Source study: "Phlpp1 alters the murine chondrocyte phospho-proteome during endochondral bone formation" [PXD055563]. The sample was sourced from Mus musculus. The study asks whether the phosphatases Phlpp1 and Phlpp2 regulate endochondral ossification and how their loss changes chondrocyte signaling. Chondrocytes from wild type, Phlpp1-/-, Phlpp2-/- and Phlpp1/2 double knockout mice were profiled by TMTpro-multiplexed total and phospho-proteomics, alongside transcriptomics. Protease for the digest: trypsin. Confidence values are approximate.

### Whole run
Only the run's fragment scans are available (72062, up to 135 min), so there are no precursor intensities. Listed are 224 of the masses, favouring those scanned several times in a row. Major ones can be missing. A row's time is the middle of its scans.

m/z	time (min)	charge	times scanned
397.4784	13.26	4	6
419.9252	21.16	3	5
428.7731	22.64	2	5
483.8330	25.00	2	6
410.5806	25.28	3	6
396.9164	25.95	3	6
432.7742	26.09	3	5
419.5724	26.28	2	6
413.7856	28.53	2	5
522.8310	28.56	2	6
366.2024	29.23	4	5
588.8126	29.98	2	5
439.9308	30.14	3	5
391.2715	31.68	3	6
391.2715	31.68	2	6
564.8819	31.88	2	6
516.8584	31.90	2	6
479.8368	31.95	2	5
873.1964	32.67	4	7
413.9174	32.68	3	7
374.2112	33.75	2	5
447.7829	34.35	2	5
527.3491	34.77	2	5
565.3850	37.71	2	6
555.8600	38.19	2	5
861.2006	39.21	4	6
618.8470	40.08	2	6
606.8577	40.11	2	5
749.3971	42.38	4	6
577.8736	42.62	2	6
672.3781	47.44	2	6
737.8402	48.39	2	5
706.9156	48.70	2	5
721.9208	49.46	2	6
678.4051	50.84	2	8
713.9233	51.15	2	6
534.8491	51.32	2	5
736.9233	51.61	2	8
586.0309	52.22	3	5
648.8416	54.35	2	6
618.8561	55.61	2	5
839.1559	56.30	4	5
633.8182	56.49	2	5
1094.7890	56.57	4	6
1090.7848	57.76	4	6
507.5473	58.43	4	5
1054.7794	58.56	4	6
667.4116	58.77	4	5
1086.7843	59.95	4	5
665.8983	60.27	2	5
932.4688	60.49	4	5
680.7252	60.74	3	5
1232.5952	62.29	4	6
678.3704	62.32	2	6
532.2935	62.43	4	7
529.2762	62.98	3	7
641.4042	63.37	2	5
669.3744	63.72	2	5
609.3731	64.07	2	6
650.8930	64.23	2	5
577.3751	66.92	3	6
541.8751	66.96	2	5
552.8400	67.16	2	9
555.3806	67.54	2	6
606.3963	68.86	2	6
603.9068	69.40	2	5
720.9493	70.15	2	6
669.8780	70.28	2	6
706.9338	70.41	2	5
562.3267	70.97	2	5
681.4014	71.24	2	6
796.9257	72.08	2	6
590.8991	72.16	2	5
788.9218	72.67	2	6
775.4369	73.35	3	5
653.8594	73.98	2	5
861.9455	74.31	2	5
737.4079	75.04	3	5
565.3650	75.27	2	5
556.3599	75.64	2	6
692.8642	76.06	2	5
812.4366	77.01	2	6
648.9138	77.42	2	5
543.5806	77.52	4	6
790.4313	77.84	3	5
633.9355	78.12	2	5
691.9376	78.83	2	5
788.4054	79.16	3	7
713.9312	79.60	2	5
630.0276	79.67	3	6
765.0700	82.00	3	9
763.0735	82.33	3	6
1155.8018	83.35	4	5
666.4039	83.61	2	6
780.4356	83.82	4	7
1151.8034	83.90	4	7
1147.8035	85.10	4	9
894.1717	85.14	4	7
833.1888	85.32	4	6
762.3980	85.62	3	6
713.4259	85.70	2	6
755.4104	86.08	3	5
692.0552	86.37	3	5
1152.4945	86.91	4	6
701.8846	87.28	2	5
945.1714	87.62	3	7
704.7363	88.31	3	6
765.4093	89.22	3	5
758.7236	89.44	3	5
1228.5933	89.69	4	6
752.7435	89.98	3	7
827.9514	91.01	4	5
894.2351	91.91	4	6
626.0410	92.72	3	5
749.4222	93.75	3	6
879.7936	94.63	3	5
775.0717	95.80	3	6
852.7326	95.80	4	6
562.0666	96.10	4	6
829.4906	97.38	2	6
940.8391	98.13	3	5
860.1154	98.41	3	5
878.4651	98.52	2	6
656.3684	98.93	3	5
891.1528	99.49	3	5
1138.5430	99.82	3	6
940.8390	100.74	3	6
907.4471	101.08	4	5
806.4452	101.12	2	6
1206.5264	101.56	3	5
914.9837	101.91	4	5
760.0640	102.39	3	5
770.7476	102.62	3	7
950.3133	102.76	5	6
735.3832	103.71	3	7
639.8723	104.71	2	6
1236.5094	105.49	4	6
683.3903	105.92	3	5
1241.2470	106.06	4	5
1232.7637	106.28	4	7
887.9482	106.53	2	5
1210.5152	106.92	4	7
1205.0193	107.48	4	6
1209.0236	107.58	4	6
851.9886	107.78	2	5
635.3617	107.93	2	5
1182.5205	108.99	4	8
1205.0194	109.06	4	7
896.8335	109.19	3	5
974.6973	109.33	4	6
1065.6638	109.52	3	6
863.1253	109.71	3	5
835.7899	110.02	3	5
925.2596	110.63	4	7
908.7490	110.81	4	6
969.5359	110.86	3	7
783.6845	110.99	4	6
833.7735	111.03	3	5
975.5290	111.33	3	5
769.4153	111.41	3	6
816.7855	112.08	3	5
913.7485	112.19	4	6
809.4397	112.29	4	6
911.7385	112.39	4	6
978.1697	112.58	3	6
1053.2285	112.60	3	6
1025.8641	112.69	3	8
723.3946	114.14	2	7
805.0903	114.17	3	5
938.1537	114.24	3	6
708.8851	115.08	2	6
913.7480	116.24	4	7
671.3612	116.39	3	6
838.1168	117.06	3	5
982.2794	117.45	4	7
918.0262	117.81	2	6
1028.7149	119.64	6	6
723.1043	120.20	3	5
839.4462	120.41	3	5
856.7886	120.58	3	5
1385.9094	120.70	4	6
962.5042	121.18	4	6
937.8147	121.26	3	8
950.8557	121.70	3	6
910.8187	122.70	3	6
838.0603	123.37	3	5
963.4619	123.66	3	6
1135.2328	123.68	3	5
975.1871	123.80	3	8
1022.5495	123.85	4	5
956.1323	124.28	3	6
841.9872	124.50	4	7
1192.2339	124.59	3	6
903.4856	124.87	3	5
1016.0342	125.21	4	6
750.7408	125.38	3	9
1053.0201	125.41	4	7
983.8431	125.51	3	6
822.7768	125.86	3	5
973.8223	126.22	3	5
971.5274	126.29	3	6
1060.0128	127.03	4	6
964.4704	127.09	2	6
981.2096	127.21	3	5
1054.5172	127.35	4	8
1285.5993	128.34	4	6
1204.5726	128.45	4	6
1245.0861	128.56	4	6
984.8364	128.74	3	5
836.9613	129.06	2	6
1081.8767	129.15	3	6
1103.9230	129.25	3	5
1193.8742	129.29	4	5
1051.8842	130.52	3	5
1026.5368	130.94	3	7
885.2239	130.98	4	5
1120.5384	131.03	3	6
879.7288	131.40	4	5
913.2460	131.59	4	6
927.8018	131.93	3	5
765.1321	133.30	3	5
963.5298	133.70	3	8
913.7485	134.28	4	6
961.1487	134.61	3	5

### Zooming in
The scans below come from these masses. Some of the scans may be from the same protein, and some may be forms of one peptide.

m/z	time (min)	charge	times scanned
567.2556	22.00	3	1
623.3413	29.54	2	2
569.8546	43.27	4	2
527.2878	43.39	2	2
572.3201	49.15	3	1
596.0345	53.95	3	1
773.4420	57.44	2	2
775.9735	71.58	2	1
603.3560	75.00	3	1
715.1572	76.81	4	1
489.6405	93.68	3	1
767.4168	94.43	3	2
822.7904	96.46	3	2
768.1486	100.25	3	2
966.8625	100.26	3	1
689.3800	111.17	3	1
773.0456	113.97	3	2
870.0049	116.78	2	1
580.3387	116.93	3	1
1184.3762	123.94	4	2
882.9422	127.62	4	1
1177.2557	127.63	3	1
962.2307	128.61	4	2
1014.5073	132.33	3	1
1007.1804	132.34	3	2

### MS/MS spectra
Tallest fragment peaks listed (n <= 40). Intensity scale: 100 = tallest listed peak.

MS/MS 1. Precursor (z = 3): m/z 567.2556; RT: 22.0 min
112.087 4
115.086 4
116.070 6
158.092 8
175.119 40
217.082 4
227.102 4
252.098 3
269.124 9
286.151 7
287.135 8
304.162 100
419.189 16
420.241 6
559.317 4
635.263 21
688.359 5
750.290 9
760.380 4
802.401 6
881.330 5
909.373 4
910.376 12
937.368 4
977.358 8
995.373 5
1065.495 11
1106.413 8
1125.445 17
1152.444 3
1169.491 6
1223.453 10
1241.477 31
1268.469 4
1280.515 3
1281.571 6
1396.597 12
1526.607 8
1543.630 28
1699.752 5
Explained peaks: 175.119 -> y1 | 304.162 -> y2 | 419.189 -> y3 | 635.263 -> y5 | 750.290 -> y6 | 881.330 -> y7 | 995.373 -> y8 | 1280.515 -> y10 | 420.241 -> b1 | 1065.495 -> b6 | 1281.571 -> b8 | 1396.597 -> b9 | 158.092 -> y1-NH3 | 286.151 -> y2-H2O | 287.135 -> y2-NH3 | 977.358 -> y8-H2O | 1106.413 -> y9-H2O | 559.317 -> b2-NH3 | 688.359 -> b3-NH3 | 802.401 -> b4-NH3 | 1699.752 -> precursor | 217.082 -> internal DT | 112.087 -> immonium R-NH3
Peptide call: (+304.21)-DRENMDTDDER
Conf.: high, 99%
Runners-up: none found

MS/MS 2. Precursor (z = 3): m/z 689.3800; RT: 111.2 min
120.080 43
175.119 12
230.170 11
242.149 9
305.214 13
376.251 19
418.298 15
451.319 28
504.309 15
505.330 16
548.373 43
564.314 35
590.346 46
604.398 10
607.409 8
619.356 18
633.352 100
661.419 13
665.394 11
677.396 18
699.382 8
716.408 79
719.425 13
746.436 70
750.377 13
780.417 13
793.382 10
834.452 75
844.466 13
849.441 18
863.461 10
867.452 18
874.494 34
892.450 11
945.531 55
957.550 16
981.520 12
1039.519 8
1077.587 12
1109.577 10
Explained peaks: 175.119 -> y1 | 619.356 -> y5 | 716.408 -> y6 | 844.466 -> y7 | 957.550 -> y8 | 418.298 -> b1 | 505.330 -> b2 | 604.398 -> b3 | 719.425 -> b4 | 834.452 -> b5 | 981.520 -> b6 | 1109.577 -> b7 | 699.382 -> y6-NH3 | 120.080 -> immonium F | 305.214 -> intact tag
Peptide call: (+304.21)-LSVDDFQLQPPVTFR
Conf.: high, 99%
Runners-up: none found

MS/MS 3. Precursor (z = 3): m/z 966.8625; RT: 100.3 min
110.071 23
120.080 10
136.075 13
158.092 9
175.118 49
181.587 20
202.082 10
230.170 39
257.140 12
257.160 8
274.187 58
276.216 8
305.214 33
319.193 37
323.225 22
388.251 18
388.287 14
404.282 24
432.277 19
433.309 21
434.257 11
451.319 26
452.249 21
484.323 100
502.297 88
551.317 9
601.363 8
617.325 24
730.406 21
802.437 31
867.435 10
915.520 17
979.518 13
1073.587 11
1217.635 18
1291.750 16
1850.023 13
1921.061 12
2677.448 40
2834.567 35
Explained peaks: 175.118 -> y1 | 274.187 -> y2 | 502.297 -> y4 | 617.325 -> y5 | 730.406 -> y6 | 1291.750 -> y8 | 452.249 -> b1 | 551.317 -> b2 | 979.518 -> b6 | 158.092 -> y1-NH3 | 257.160 -> y2-NH3 | 601.363 -> b3-CH4SO | 802.437 -> b5-CH4SO | 915.520 -> b6-CH4SO | 1073.587 -> b8-CH4SO | 305.214 -> intact tag
Peptide call: (+304.21)-M(+15.99)VNSNLASVEELK(+304.21)EIDVEVR
Conf.: fairly high, 90%
Runners-up: none found

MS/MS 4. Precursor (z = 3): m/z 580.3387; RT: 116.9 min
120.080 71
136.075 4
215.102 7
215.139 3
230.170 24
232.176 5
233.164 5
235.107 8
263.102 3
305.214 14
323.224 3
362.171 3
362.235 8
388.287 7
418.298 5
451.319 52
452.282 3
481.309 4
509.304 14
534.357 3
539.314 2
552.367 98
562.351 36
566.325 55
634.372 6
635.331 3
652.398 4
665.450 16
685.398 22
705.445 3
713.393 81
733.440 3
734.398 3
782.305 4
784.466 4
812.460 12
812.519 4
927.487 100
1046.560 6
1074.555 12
Explained peaks: 451.319 -> y1 | 552.367 -> y2 | 665.450 -> y3 | 812.519 -> y4 | 362.235 -> b1 | 509.304 -> b2 | 566.325 -> b3 | 713.393 -> b4 | 812.460 -> b5 | 927.487 -> b6 | 1074.555 -> b7 | 534.357 -> y2-H2O | 481.309 -> a2 | 685.398 -> a4 | 784.466 -> a5 | 1046.560 -> a7 | 215.102 -> internal VD | 215.139 -> internal IT | 235.107 -> internal DF-CO | 263.102 -> internal DF | 362.171 -> internal FVD | 120.080 -> immonium F | 305.214 -> intact tag
Peptide call: (+304.21)-GFGFVDFITK(+304.21)
Conf.: high, 99%
Runners-up: none found

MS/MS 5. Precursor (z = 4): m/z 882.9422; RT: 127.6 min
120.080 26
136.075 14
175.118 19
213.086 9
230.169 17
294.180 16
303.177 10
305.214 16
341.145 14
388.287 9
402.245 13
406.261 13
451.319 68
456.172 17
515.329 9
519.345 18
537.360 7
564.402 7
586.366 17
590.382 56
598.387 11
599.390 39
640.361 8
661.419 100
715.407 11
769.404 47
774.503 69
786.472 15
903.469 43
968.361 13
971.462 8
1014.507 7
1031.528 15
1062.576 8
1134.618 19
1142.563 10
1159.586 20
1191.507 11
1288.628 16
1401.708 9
Explained peaks: 175.118 -> y1 | 303.177 -> y2 | 402.245 -> y3 | 515.329 -> y4 | 586.366 -> y5 | 715.407 -> y6 | 903.469 -> y8 | 1031.528 -> y9 | 1159.586 -> y10 | 1288.628 -> y11 | 1401.708 -> y12 | 406.261 -> b1 | 519.345 -> b2 | 590.382 -> b3 | 661.419 -> b4 | 774.503 -> b5 | 1014.507 -> y9-NH3 | 1142.563 -> y10-NH3 | 213.086 -> internal PD | 341.145 -> internal PDQ | 456.172 -> internal PDQD | 120.080 -> immonium F | 136.075 -> immonium Y | 305.214 -> intact tag
Peptide call: (+304.21)-TLAALPDQDSFYDVTDALEQQGMEALVQR
Conf.: high, 99%
Runners-up: none found

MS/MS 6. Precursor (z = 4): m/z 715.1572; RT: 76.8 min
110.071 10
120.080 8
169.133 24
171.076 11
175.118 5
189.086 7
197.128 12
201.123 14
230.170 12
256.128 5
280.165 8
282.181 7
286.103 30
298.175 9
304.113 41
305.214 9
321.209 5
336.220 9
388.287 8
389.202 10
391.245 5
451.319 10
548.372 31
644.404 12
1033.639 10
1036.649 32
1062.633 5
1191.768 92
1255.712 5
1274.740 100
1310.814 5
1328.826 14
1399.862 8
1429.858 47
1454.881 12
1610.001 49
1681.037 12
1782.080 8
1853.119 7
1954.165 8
Explained peaks: 451.319 -> y1 | 548.372 -> y2 | 1191.768 -> y5 | 1328.826 -> y6 | 1399.862 -> y7 | 1610.001 -> y9 | 1681.037 -> y10 | 1782.080 -> y11 | 1853.119 -> y12 | 1954.165 -> y13 | 189.086 -> b2 | 304.113 -> b3 | 171.076 -> b2-H2O | 286.103 -> b3-H2O | 169.133 -> internal PV-CO | 197.128 -> internal PV | 201.123 -> internal VT | 280.165 -> internal PVT-H2O | 282.181 -> internal APL | 298.175 -> internal PVT | 644.404 -> internal PNK(+304.21) | 110.071 -> immonium H | 120.080 -> immonium F | 305.214 -> intact tag
Peptide call: TSDIFGSPVTATAPLAHPNK(+304.21)PK(+304.21)
Conf.: high, 99%
Runners-up: none found

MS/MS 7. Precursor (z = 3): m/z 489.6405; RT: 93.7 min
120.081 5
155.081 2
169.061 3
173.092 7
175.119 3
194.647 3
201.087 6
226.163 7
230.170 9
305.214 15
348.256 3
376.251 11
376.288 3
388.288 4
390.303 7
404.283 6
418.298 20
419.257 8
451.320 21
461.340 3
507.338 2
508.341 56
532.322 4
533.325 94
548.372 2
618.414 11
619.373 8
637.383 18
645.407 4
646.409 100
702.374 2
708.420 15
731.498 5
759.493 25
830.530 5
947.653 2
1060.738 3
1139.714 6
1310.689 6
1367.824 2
Explained peaks: 451.320 -> y1 | 226.163 -> y1^2 | 508.341 -> y2 | 637.383 -> y3 | 708.420 -> y4 | 418.298 -> b1 | 533.325 -> b2 | 646.409 -> b3 | 759.493 -> b4 | 830.530 -> b5 | 619.373 -> y3-H2O | 390.303 -> a1 | 618.414 -> a3 | 731.498 -> a4 | 173.092 -> internal AE-CO | 201.087 -> internal AE | 305.214 -> intact tag
Peptide call: (+304.21)-IDLLAEGK(+304.21)
Conf.: high, 99%
Runners-up: none found

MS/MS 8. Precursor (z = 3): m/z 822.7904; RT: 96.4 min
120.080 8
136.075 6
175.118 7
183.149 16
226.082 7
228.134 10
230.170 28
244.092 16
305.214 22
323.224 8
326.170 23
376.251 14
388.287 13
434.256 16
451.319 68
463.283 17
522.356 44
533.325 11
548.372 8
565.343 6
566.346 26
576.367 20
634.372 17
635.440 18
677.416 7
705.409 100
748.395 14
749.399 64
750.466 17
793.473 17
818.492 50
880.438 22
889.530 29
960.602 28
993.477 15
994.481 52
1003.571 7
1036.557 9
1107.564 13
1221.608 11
Explained peaks: 451.319 -> y1 | 522.356 -> y2 | 635.440 -> y3 | 750.466 -> y4 | 960.602 -> y6 | 376.251 -> b1 | 463.283 -> b2 | 576.367 -> b3 | 705.409 -> b4 | 818.492 -> b5 | 889.530 -> b6 | 1003.571 -> b7 | 548.372 -> a3 | 677.416 -> a4 | 226.082 -> internal NE-H2O | 244.092 -> internal NE | 326.170 -> internal PLD | 305.214 -> intact tag
Peptide call: (+304.21)-ASIEIANESGETPLDIAK(+304.21)
Conf.: high, 99%
Runners-up: none found
Likely co-fragmented peptide: (+304.21)-EVTDMNLNVINEGGIDK(+304.21), 3+, precursor 823.78. Ions: 533.325 -> b2 | 566.346 -> y2 | 634.372 -> b3 | 749.399 -> b4 | 793.473 -> y5 | 880.438 -> b5 | 994.481 -> b6 | 1036.557 -> y7 | 1107.564 -> b7 | 1221.608 -> b8

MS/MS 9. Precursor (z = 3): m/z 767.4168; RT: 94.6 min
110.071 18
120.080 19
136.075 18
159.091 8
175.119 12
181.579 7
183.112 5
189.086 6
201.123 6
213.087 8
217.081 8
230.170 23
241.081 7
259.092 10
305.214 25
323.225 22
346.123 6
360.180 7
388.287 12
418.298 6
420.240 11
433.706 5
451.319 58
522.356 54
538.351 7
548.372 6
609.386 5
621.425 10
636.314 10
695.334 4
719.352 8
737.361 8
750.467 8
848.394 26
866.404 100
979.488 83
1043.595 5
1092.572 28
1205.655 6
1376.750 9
Explained peaks: 451.319 -> y1 | 522.356 -> y2 | 621.425 -> y3 | 750.467 -> y4 | 420.240 -> b1 | 636.314 -> b3 | 737.361 -> b4 | 866.404 -> b5 | 979.488 -> b6 | 1092.572 -> b7 | 1205.655 -> b8 | 719.352 -> b4-H2O | 848.394 -> b5-H2O | 183.112 -> internal LS-H2O | 189.086 -> internal SE-CO | 201.123 -> internal LS | 217.081 -> internal SE | 241.081 -> internal EE-H2O | 259.092 -> internal EE | 346.123 -> internal SEE | 305.214 -> intact tag
Peptide call: (+304.21)-DSETELLLSEEEVAK(+304.21)
Conf.: high, 99%
Runners-up: none found

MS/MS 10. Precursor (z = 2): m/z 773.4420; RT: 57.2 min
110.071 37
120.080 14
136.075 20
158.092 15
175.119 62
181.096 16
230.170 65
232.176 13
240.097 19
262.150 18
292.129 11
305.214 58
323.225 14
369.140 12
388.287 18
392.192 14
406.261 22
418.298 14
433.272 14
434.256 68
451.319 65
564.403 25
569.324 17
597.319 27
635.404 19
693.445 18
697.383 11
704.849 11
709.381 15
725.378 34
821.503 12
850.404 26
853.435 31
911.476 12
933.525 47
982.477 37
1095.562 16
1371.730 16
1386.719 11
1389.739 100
Explained peaks: 451.319 -> y1 | 564.403 -> y2 | 693.445 -> y3 | 821.503 -> y4 | 434.256 -> b1 | 597.319 -> b2 | 725.378 -> b3 | 853.435 -> b4 | 982.477 -> b5 | 1095.562 -> b6 | 406.261 -> a1 | 569.324 -> a2 | 697.383 -> a3 | 136.075 -> immonium Y | 305.214 -> intact tag
Peptide call: (+304.21)-EYQQELK(+304.21)
Conf.: high, 99%
Runners-up: none found

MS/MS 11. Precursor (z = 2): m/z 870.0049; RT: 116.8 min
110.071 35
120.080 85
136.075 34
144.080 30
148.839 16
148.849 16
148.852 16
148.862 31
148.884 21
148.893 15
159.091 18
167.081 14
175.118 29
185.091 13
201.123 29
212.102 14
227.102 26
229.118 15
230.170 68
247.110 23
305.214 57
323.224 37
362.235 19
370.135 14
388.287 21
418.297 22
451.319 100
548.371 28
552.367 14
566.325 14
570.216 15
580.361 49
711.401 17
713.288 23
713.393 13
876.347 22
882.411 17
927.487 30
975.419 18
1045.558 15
The same neutral mass as scan 4, at another charge and at about the same time. The peaks in common include that scan's b1, b3, b4, b6, y1 and y2.
Explained peaks: 451.319 -> y1 | 552.367 -> y2 | 362.235 -> b1 | 566.325 -> b3 | 713.393 -> b4 | 927.487 -> b6 | 120.080 -> immonium F | 305.214 -> intact tag
Peptide call: (+304.21)-GFGFVDFITK(+304.21)
Conf.: high, 99%
Runners-up: none found

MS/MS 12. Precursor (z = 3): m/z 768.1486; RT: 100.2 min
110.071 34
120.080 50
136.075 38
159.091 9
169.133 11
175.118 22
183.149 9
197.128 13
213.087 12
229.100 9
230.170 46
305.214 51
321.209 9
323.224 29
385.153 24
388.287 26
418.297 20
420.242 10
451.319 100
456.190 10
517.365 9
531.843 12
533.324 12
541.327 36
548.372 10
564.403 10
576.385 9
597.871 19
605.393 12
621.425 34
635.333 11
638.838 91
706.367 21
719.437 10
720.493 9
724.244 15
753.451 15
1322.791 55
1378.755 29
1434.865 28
Explained peaks: 451.319 -> y1 | 564.403 -> y2 | 621.425 -> y3 | 720.493 -> y4 | 541.327 -> b4^2 | 597.871 -> b5^2 | 1322.791 -> b6 | 120.080 -> immonium F | 305.214 -> intact tag
Peptide call: (+304.21)-K(+304.21)ETNIQLFVGLK(+304.21)
Conf.: high, 99%
Runners-up: none found

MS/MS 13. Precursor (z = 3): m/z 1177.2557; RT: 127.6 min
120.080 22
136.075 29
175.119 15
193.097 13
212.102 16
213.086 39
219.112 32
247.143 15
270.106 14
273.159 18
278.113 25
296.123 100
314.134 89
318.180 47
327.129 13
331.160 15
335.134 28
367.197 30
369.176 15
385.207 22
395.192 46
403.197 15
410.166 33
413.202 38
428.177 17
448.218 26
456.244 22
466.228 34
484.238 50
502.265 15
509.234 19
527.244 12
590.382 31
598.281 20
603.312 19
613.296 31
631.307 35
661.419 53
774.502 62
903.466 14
Explained peaks: 175.119 -> y1 | 903.466 -> y8 | 590.382 -> b3 | 661.419 -> b4 | 774.502 -> b5 | 120.080 -> immonium F | 136.075 -> immonium Y
Peptide call: (+304.21)-TLAALPDQDSFYDVTDALEQQGMEALVQR with an M+1 precursor
Conf.: low, 60%
Runners-up: none found

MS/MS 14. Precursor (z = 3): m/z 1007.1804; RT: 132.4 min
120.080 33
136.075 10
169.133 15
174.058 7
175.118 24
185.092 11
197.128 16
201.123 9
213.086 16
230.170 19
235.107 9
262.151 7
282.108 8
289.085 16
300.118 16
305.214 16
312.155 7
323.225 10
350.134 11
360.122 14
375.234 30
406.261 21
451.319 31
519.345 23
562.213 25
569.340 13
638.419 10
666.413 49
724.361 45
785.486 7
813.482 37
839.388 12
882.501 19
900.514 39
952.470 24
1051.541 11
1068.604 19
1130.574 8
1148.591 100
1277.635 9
Explained peaks: 175.118 -> y1 | 262.151 -> y2 | 375.234 -> y3 | 724.361 -> y6 | 839.388 -> y7 | 952.470 -> y8 | 1051.541 -> y9 | 1148.591 -> y10 | 1277.635 -> y11 | 406.261 -> b1 | 519.345 -> b2 | 666.413 -> b3 | 813.482 -> b4 | 900.514 -> b5 | 1068.604 -> b7 | 1130.574 -> y10-H2O | 882.501 -> b5-H2O | 638.419 -> a3 | 785.486 -> a4 | 169.133 -> internal PV-CO | 185.092 -> internal SP | 197.128 -> internal PV | 201.123 -> internal LS | 213.086 -> internal PD | 235.107 -> internal FS | 282.108 -> internal PDS-H2O | 300.118 -> internal PDS | 350.134 -> internal DSF | 562.213 -> internal PDSFD | 120.080 -> immonium F | 305.214 -> intact tag
Peptide call: (+304.21)-TLFFSPAPDSFDLEPVLDSFDLSR
Conf.: high, 99%
Runners-up: none found

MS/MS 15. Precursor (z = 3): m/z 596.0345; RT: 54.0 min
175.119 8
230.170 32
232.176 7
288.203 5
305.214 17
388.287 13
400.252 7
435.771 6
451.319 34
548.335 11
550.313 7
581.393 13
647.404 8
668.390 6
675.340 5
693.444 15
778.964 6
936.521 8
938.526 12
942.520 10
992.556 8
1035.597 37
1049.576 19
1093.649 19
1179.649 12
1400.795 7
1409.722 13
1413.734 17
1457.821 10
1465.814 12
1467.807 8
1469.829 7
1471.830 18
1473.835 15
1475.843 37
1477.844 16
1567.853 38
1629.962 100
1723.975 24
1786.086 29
Explained peaks: 451.319 -> y1 | 693.444 -> y3 | 992.556 -> y6 | 1049.576 -> y7 | 1093.649 -> b5 | 668.390 -> b7^2 | 1786.086 -> precursor | 305.214 -> intact tag
Peptide call: (+304.21)-K(+304.21)GPSDLEK(+304.21)
Conf.: fairly high, 90%
Runners-up: none found

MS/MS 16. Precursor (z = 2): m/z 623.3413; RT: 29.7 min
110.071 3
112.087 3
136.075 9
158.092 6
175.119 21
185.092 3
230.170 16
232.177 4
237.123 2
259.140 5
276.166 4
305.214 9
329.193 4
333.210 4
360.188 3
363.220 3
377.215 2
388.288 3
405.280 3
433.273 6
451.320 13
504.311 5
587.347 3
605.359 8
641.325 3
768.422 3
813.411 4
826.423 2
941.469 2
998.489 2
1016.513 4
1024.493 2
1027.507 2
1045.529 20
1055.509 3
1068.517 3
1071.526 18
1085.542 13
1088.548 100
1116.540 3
Explained peaks: 175.119 -> y1 | 276.166 -> y2 | 377.215 -> y3 | 641.325 -> y5 | 813.411 -> y7 | 433.273 -> b1 | 504.311 -> b2 | 605.359 -> b3 | 768.422 -> b4 | 158.092 -> y1-NH3 | 259.140 -> y2-NH3 | 360.188 -> y3-NH3 | 587.347 -> b3-H2O | 405.280 -> a1 | 112.087 -> immonium R-NH3 | 136.075 -> immonium Y | 305.214 -> intact tag
Peptide call: (+304.21)-QATYTTTR
Conf.: high, 99%
Runners-up: none found

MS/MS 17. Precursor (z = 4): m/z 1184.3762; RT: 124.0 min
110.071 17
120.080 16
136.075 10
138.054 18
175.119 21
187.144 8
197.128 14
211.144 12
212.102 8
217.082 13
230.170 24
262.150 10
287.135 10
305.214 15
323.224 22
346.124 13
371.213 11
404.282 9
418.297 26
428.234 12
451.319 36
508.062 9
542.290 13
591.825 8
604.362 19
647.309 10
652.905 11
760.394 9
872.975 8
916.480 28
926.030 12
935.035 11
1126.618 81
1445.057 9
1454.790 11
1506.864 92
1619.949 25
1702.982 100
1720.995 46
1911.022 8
Explained peaks: 175.119 -> y1 | 647.309 -> y6 | 760.394 -> y7 | 916.480 -> y9 | 1126.618 -> y11 | 1454.790 -> y14 | 418.297 -> b1 | 652.905 -> b6^2 | 1506.864 -> b8 | 1619.949 -> b9 | 1720.995 -> b10 | 287.135 -> y2-NH3 | 1702.982 -> b10-H2O | 197.128 -> internal PV | 211.144 -> internal LP | 217.082 -> internal SE | 346.124 -> internal SEE | 120.080 -> immonium F | 305.214 -> intact tag
Peptide call: (+304.21)-IK(+304.21)EEPVSDITFPVSEELEADLASGDQSLPIGVLGAQSER
Conf.: fairly high, 90%
Runners-up: none found

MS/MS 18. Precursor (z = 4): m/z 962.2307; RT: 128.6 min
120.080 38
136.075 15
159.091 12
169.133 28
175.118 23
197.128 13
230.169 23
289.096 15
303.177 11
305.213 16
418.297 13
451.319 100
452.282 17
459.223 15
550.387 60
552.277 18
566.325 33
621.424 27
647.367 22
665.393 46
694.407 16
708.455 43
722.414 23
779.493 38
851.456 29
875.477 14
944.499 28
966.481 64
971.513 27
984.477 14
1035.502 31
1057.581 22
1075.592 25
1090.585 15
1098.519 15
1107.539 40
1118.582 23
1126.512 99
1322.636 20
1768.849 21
Explained peaks: 451.319 -> y1 | 550.387 -> y2 | 621.424 -> y3 | 708.455 -> y4 | 779.493 -> y5 | 452.282 -> b1 | 566.325 -> b2 | 665.393 -> b3 | 722.414 -> b4 | 851.456 -> b5 | 966.481 -> b6 | 1126.512 -> b7 | 1322.636 -> b9 | 1098.519 -> a7 | 169.133 -> internal PV-CO | 197.128 -> internal PV | 289.096 -> internal C(+57.02)Q | 459.223 -> internal PVFD | 120.080 -> immonium F | 305.213 -> intact tag
Peptide call: (+304.21)-FNVGEDC(+57.02)PVFDGLFEFC(+57.02)QLSTGGSVASAVK(+304.21)
Conf.: fairly high, 90%
Runners-up: none found
Likely co-fragmented peptide: (+304.21)-LFEYGGFPPEANYLFLGDYVDR, 3+, precursor 962.82. Ions: 175.118 -> y1 | 552.277 -> y4 | 694.407 -> b3 | 971.513 -> b6 | 984.477 -> y8 | 1118.582 -> b7 | 1768.849 -> y15

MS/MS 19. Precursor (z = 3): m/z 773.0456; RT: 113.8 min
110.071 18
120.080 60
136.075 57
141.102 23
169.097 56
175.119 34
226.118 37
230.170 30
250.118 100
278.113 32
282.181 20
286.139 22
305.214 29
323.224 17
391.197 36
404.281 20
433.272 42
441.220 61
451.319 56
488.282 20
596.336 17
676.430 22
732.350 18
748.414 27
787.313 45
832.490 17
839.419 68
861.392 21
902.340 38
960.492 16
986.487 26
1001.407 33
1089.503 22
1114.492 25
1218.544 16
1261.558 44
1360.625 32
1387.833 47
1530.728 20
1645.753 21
Explained peaks: 175.119 -> y1 | 488.282 -> y4 | 732.350 -> y6 | 861.392 -> y7 | 1089.503 -> y9 | 1218.544 -> y10 | 433.272 -> b1 | 596.336 -> b2 | 839.419 -> b4 | 986.487 -> b5 | 120.080 -> immonium F | 136.075 -> immonium Y | 305.214 -> intact tag
Peptide call: (+304.21)-QYQDFLEDLEEDEAIR
Conf.: high, 99%
Runners-up: none found

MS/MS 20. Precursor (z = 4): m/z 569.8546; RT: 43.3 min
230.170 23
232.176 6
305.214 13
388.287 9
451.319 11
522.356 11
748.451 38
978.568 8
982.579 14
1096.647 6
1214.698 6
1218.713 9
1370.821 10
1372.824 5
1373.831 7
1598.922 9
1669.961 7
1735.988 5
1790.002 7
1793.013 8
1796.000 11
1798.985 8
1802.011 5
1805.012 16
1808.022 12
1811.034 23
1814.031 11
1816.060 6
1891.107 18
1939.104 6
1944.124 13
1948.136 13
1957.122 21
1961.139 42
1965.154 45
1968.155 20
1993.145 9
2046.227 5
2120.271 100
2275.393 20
Explained peaks: 451.319 -> y1 | 522.356 -> y2 | 748.451 -> y4 | 1096.647 -> b4 | 305.214 -> intact tag
Peptide call: (+304.21)-TK(+304.21)EEK(+304.21)PEAK(+304.21)
Conf.: fairly high, 90%
Runners-up: none found

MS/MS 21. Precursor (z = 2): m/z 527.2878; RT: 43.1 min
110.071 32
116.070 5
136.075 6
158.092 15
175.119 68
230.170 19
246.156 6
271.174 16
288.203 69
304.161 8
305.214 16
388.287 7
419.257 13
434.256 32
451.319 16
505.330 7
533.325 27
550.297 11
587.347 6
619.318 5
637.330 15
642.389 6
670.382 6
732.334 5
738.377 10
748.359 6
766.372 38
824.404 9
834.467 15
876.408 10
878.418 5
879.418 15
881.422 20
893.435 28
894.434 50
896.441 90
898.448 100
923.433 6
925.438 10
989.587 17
Explained peaks: 175.119 -> y1 | 304.161 -> y2 | 419.257 -> b2 | 550.297 -> b3 | 637.330 -> b4 | 158.092 -> y1-NH3 | 619.318 -> b4-H2O | 305.214 -> intact tag
Peptide call: (+304.21)-GGMSLER
Conf.: high, 98%
Runners-up: none found

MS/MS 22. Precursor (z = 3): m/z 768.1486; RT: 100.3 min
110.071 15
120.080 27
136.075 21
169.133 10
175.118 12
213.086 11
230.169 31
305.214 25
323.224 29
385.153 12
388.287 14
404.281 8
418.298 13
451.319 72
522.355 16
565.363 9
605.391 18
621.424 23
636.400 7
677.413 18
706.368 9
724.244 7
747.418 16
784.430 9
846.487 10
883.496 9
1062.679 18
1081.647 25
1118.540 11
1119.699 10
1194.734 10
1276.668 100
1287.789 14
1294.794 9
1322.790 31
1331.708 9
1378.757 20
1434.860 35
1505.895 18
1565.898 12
The same precursor as scan 12 and at about the same time. Recurring here: that scan's b6, y1 and y3.
Explained peaks: 451.319 -> y1 | 621.424 -> y3 | 1081.647 -> b4 | 1194.734 -> b5 | 1322.790 -> b6 | 1294.794 -> a6 | 120.080 -> immonium F | 305.214 -> intact tag
Peptide call: (+304.21)-K(+304.21)ETNIQLFVGLK(+304.21)
Conf.: high, 99%
Runners-up: none found

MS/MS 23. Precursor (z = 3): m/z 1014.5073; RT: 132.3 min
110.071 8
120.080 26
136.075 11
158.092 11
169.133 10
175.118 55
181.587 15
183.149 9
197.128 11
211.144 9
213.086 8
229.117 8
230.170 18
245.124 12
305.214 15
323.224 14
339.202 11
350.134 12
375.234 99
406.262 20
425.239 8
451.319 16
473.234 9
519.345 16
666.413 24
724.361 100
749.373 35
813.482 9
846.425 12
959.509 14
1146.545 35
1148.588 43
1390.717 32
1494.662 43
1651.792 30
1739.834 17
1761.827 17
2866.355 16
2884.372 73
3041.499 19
Explained peaks: 175.118 -> y1 | 375.234 -> y3 | 724.361 -> y6 | 1148.588 -> y10 | 1390.717 -> y12 | 1761.827 -> y15 | 406.262 -> b1 | 519.345 -> b2 | 666.413 -> b3 | 813.482 -> b4 | 1651.792 -> b12 | 158.092 -> y1-NH3 | 245.124 -> y2-NH3 | 473.234 -> y4-NH3 | 3041.499 -> precursor | 169.133 -> internal PV-CO | 197.128 -> internal PV | 213.086 -> internal PD | 229.117 -> internal LD | 350.134 -> internal DSF | 425.239 -> internal PVLD | 120.080 -> immonium F | 305.214 -> intact tag
Peptide call: (+304.21)-TLFFSPAPDSFDLEPVLDSFDLSR, carrying a sodium ion in place of a proton (+21.982 Da) at an undetermined site
Conf.: low, 40%
Runners-up: none found

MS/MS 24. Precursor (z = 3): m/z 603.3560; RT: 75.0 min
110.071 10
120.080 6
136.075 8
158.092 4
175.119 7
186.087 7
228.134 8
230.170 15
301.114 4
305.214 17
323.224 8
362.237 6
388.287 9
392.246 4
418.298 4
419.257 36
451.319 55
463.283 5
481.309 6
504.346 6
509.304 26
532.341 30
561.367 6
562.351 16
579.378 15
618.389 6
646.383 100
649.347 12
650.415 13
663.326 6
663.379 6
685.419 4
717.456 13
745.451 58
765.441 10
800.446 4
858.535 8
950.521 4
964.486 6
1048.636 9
Explained peaks: 451.319 -> y1 | 579.378 -> y2 | 650.415 -> y3 | 765.441 -> y4 | 950.521 -> y6 | 419.257 -> b1 | 532.341 -> b2 | 646.383 -> b3 | 745.451 -> b4 | 858.535 -> b5 | 561.367 -> y2-H2O | 562.351 -> y2-NH3 | 504.346 -> a2 | 618.389 -> a3 | 717.456 -> a4 | 158.092 -> internal NA-CO | 186.087 -> internal NA | 228.134 -> internal IN | 301.114 -> internal NAD | 305.214 -> intact tag
Peptide call: (+304.21)-NINVLNADAQK(+304.21)
Conf.: high, 99%
Runners-up: none found

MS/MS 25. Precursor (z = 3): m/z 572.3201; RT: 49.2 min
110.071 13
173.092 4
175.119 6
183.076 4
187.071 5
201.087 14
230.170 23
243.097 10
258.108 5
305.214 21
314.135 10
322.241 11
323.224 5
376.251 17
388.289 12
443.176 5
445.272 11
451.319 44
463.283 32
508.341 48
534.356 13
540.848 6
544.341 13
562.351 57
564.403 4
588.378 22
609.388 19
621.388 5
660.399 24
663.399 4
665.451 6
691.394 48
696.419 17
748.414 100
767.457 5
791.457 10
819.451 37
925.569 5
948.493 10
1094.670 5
Explained peaks: 451.319 -> y1 | 508.341 -> y2 | 609.388 -> y3 | 696.419 -> y4 | 767.457 -> y5 | 376.251 -> b1 | 463.283 -> b2 | 562.351 -> b3 | 691.394 -> b4 | 748.414 -> b5 | 819.451 -> b6 | 948.493 -> b7 | 445.272 -> b2-H2O | 544.341 -> b3-H2O | 534.356 -> a3 | 663.399 -> a4 | 791.457 -> a6 | 173.092 -> internal AE-CO | 183.076 -> internal AE-H2O | 187.071 -> internal EG | 201.087 -> internal AE | 258.108 -> internal EGA | 305.214 -> intact tag
Peptide call: (+304.21)-ASVEGAEASTGK(+304.21)
Conf.: high, 99%
Runners-up: none found

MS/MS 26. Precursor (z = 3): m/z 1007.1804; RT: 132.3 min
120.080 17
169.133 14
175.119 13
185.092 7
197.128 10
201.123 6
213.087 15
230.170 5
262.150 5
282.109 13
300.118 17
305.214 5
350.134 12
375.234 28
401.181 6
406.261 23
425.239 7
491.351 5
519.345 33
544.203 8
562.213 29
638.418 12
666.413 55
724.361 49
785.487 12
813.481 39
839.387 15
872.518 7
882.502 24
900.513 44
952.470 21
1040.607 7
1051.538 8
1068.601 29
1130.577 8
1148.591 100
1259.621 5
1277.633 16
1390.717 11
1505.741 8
The same precursor as scan 14 and at about the same time. Recurring here: scan 14's y2, y3, y6, y7, y8, y9, y10 and y11.
Explained peaks: 175.119 -> y1 | 262.150 -> y2 | 375.234 -> y3 | 724.361 -> y6 | 839.387 -> y7 | 952.470 -> y8 | 1051.538 -> y9 | 1148.591 -> y10 | 1277.633 -> y11 | 1390.717 -> y12 | 1505.741 -> y13 | 406.261 -> b1 | 519.345 -> b2 | 666.413 -> b3 | 813.481 -> b4 | 900.513 -> b5 | 1068.601 -> b7 | 1130.577 -> y10-H2O | 1259.621 -> y11-H2O | 882.502 -> b5-H2O | 491.351 -> a2 | 638.418 -> a3 | 785.487 -> a4 | 872.518 -> a5 | 1040.607 -> a7 | 169.133 -> internal PV-CO | 185.092 -> internal SP | 197.128 -> internal PV | 201.123 -> internal LS | 213.087 -> internal PD | 282.109 -> internal PDS-H2O | 300.118 -> internal PDS | 350.134 -> internal DSF | 425.239 -> internal PVLD | 562.213 -> internal PDSFD | 120.080 -> immonium F | 305.214 -> intact tag
Peptide call: (+304.21)-TLFFSPAPDSFDLEPVLDSFDLSR
Conf.: high, 99%
Runners-up: none found

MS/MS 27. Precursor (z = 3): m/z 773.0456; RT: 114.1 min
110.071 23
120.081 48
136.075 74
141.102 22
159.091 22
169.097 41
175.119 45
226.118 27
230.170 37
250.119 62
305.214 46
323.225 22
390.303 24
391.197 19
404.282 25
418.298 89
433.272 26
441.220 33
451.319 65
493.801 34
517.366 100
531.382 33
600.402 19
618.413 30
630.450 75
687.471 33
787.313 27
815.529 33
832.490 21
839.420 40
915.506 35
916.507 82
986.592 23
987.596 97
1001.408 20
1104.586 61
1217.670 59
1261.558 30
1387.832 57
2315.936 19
The same precursor as scan 19 and at about the same time. Recurring here: scan 19's b1, b4 and y1.
Explained peaks: 175.119 -> y1 | 433.272 -> b1 | 839.420 -> b4 | 120.081 -> immonium F | 136.075 -> immonium Y | 305.214 -> intact tag
Peptide call: (+304.21)-QYQDFLEDLEEDEAIR
Conf.: low, 60%
Runners-up: (+304.21)-RSYQM(+15.99)PVRDEESESQR (very low, 5%)
More than one sequence is compatible with the scan.
Likely co-fragmented peptide: (+304.21)-LVIGQNGILSTPAVSC(+57.02)IIR, 3+, precursor 772.45. Ions: 517.366 -> b2 | 630.450 -> b3 | 687.471 -> b4 | 815.529 -> b5 | 915.506 -> y8 | 986.592 -> b7

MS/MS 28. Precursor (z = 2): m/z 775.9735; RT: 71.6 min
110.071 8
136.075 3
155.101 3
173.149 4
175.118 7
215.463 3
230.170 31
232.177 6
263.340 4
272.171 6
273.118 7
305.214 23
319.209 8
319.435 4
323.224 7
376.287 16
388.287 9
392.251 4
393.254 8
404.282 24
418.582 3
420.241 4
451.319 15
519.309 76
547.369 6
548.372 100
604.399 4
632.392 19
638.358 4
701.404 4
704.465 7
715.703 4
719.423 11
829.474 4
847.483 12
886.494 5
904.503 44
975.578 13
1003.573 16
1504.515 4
Explained peaks: 451.319 -> y1 | 548.372 -> y2 | 704.465 -> y4 | 404.282 -> b1 | 519.309 -> b2 | 632.392 -> b3 | 719.423 -> b4 | 847.483 -> b5 | 904.503 -> b6 | 1003.573 -> b7 | 829.474 -> b5-H2O | 886.494 -> b6-H2O | 376.287 -> a1 | 604.399 -> a3 | 975.578 -> a7 | 273.118 -> internal SQG | 305.214 -> intact tag
Peptide call: (+304.21)-VDISQGVPK(+304.21)
Conf.: high, 99%
Runners-up: none found

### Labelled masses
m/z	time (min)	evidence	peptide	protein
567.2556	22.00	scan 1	(+304.21)-DRENMDTDDER	Nmd3
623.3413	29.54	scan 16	(+304.21)-QATYTTTR	Slc25a11
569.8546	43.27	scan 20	(+304.21)-TK(+304.21)EEK(+304.21)PEAK(+304.21)	Hdac1
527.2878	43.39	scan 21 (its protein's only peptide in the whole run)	(+304.21)-GGMSLER	Pitx1 (rests on one peptide)
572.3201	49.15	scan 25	(+304.21)-ASVEGAEASTGK(+304.21)	Rbm19
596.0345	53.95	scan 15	(+304.21)-K(+304.21)GPSDLEK(+304.21)	Rbm19
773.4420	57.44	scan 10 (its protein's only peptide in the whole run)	(+304.21)-EYQQELK(+304.21)	Dock8 (rests on one peptide)
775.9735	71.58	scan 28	(+304.21)-VDISQGVPK(+304.21)	Nmd3
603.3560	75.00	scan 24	(+304.21)-NINVLNADAQK(+304.21)	Golm1
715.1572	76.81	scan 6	TSDIFGSPVTATAPLAHPNK(+304.21)PK(+304.21)	Jpt2
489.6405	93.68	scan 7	(+304.21)-IDLLAEGK(+304.21)	Eefsec
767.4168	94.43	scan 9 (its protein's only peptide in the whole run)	(+304.21)-DSETELLLSEEEVAK(+304.21)	Ppcs (rests on one peptide)
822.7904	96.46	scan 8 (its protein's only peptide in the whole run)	(+304.21)-ASIEIANESGETPLDIAK(+304.21)	Asap2 (rests on one peptide)
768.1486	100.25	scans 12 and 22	(+304.21)-K(+304.21)ETNIQLFVGLK(+304.21)	Eefsec
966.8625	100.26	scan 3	(+304.21)-M(+15.99)VNSNLASVEELK(+304.21)EIDVEVR	Pdha1
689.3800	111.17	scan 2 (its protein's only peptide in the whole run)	(+304.21)-LSVDDFQLQPPVTFR	Npm3 (rests on one peptide)
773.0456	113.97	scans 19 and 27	(+304.21)-QYQDFLEDLEEDEAIR	Nmd3
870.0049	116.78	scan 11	(+304.21)-GFGFVDFITK(+304.21)	Rbm19
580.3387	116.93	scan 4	(+304.21)-GFGFVDFITK(+304.21)	Rbm19
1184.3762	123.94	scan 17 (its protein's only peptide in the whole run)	(+304.21)-IK(+304.21)EEPVSDITFPVSEELEADLASGDQSLPIGVLGAQSER	Supt7l (rests on one peptide)
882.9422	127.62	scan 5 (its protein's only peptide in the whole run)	(+304.21)-TLAALPDQDSFYDVTDALEQQGMEALVQR	Fhod1 (rests on one peptide)
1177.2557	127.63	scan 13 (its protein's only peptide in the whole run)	(+304.21)-TLAALPDQDSFYDVTDALEQQGMEALVQR with an M+1 precursor (uncertain)	Fhod1, if the peptide is right (rests on one peptide)
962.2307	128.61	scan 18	(+304.21)-FNVGEDC(+57.02)PVFDGLFEFC(+57.02)QLSTGGSVASAVK(+304.21)	Hdac1
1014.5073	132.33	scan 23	(+304.21)-TLFFSPAPDSFDLEPVLDSFDLSR + a sodium ion in place of a proton (+21.982 Da) (site open) (only a guess)	Eefsec, if the peptide is right
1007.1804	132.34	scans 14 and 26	(+304.21)-TLFFSPAPDSFDLEPVLDSFDLSR	Eefsec

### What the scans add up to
- Scans 1, 19 and 28: 3 peptides of 60S ribosomal export protein NMD3 (Nmd3, Q99L48). These scans cover residues 40-48 and 427-453 of its 503 residues. Scan 27 may belong here too.
- Scans 4, 11, 15 and 25: 3 peptides of Probable RNA-binding protein 19 (Rbm19, Q8R3C6). These scans cover residues 118-125, 692-703 and 867-876 of its 952 residues.
- Scans 7, 12, 14, 22 and 26: 3 peptides of Selenocysteine-specific elongation factor (Eefsec, Q9JHW4). These scans cover residues 134-141, 334-357 and 483-494 of its 583 residues. Scan 23 may belong here too.
- Scans 18 and 20: 2 peptides of Histone deacetylase 1 (Hdac1, O09106). These scans cover residues 94-123 and 465-473 of its 482 residues.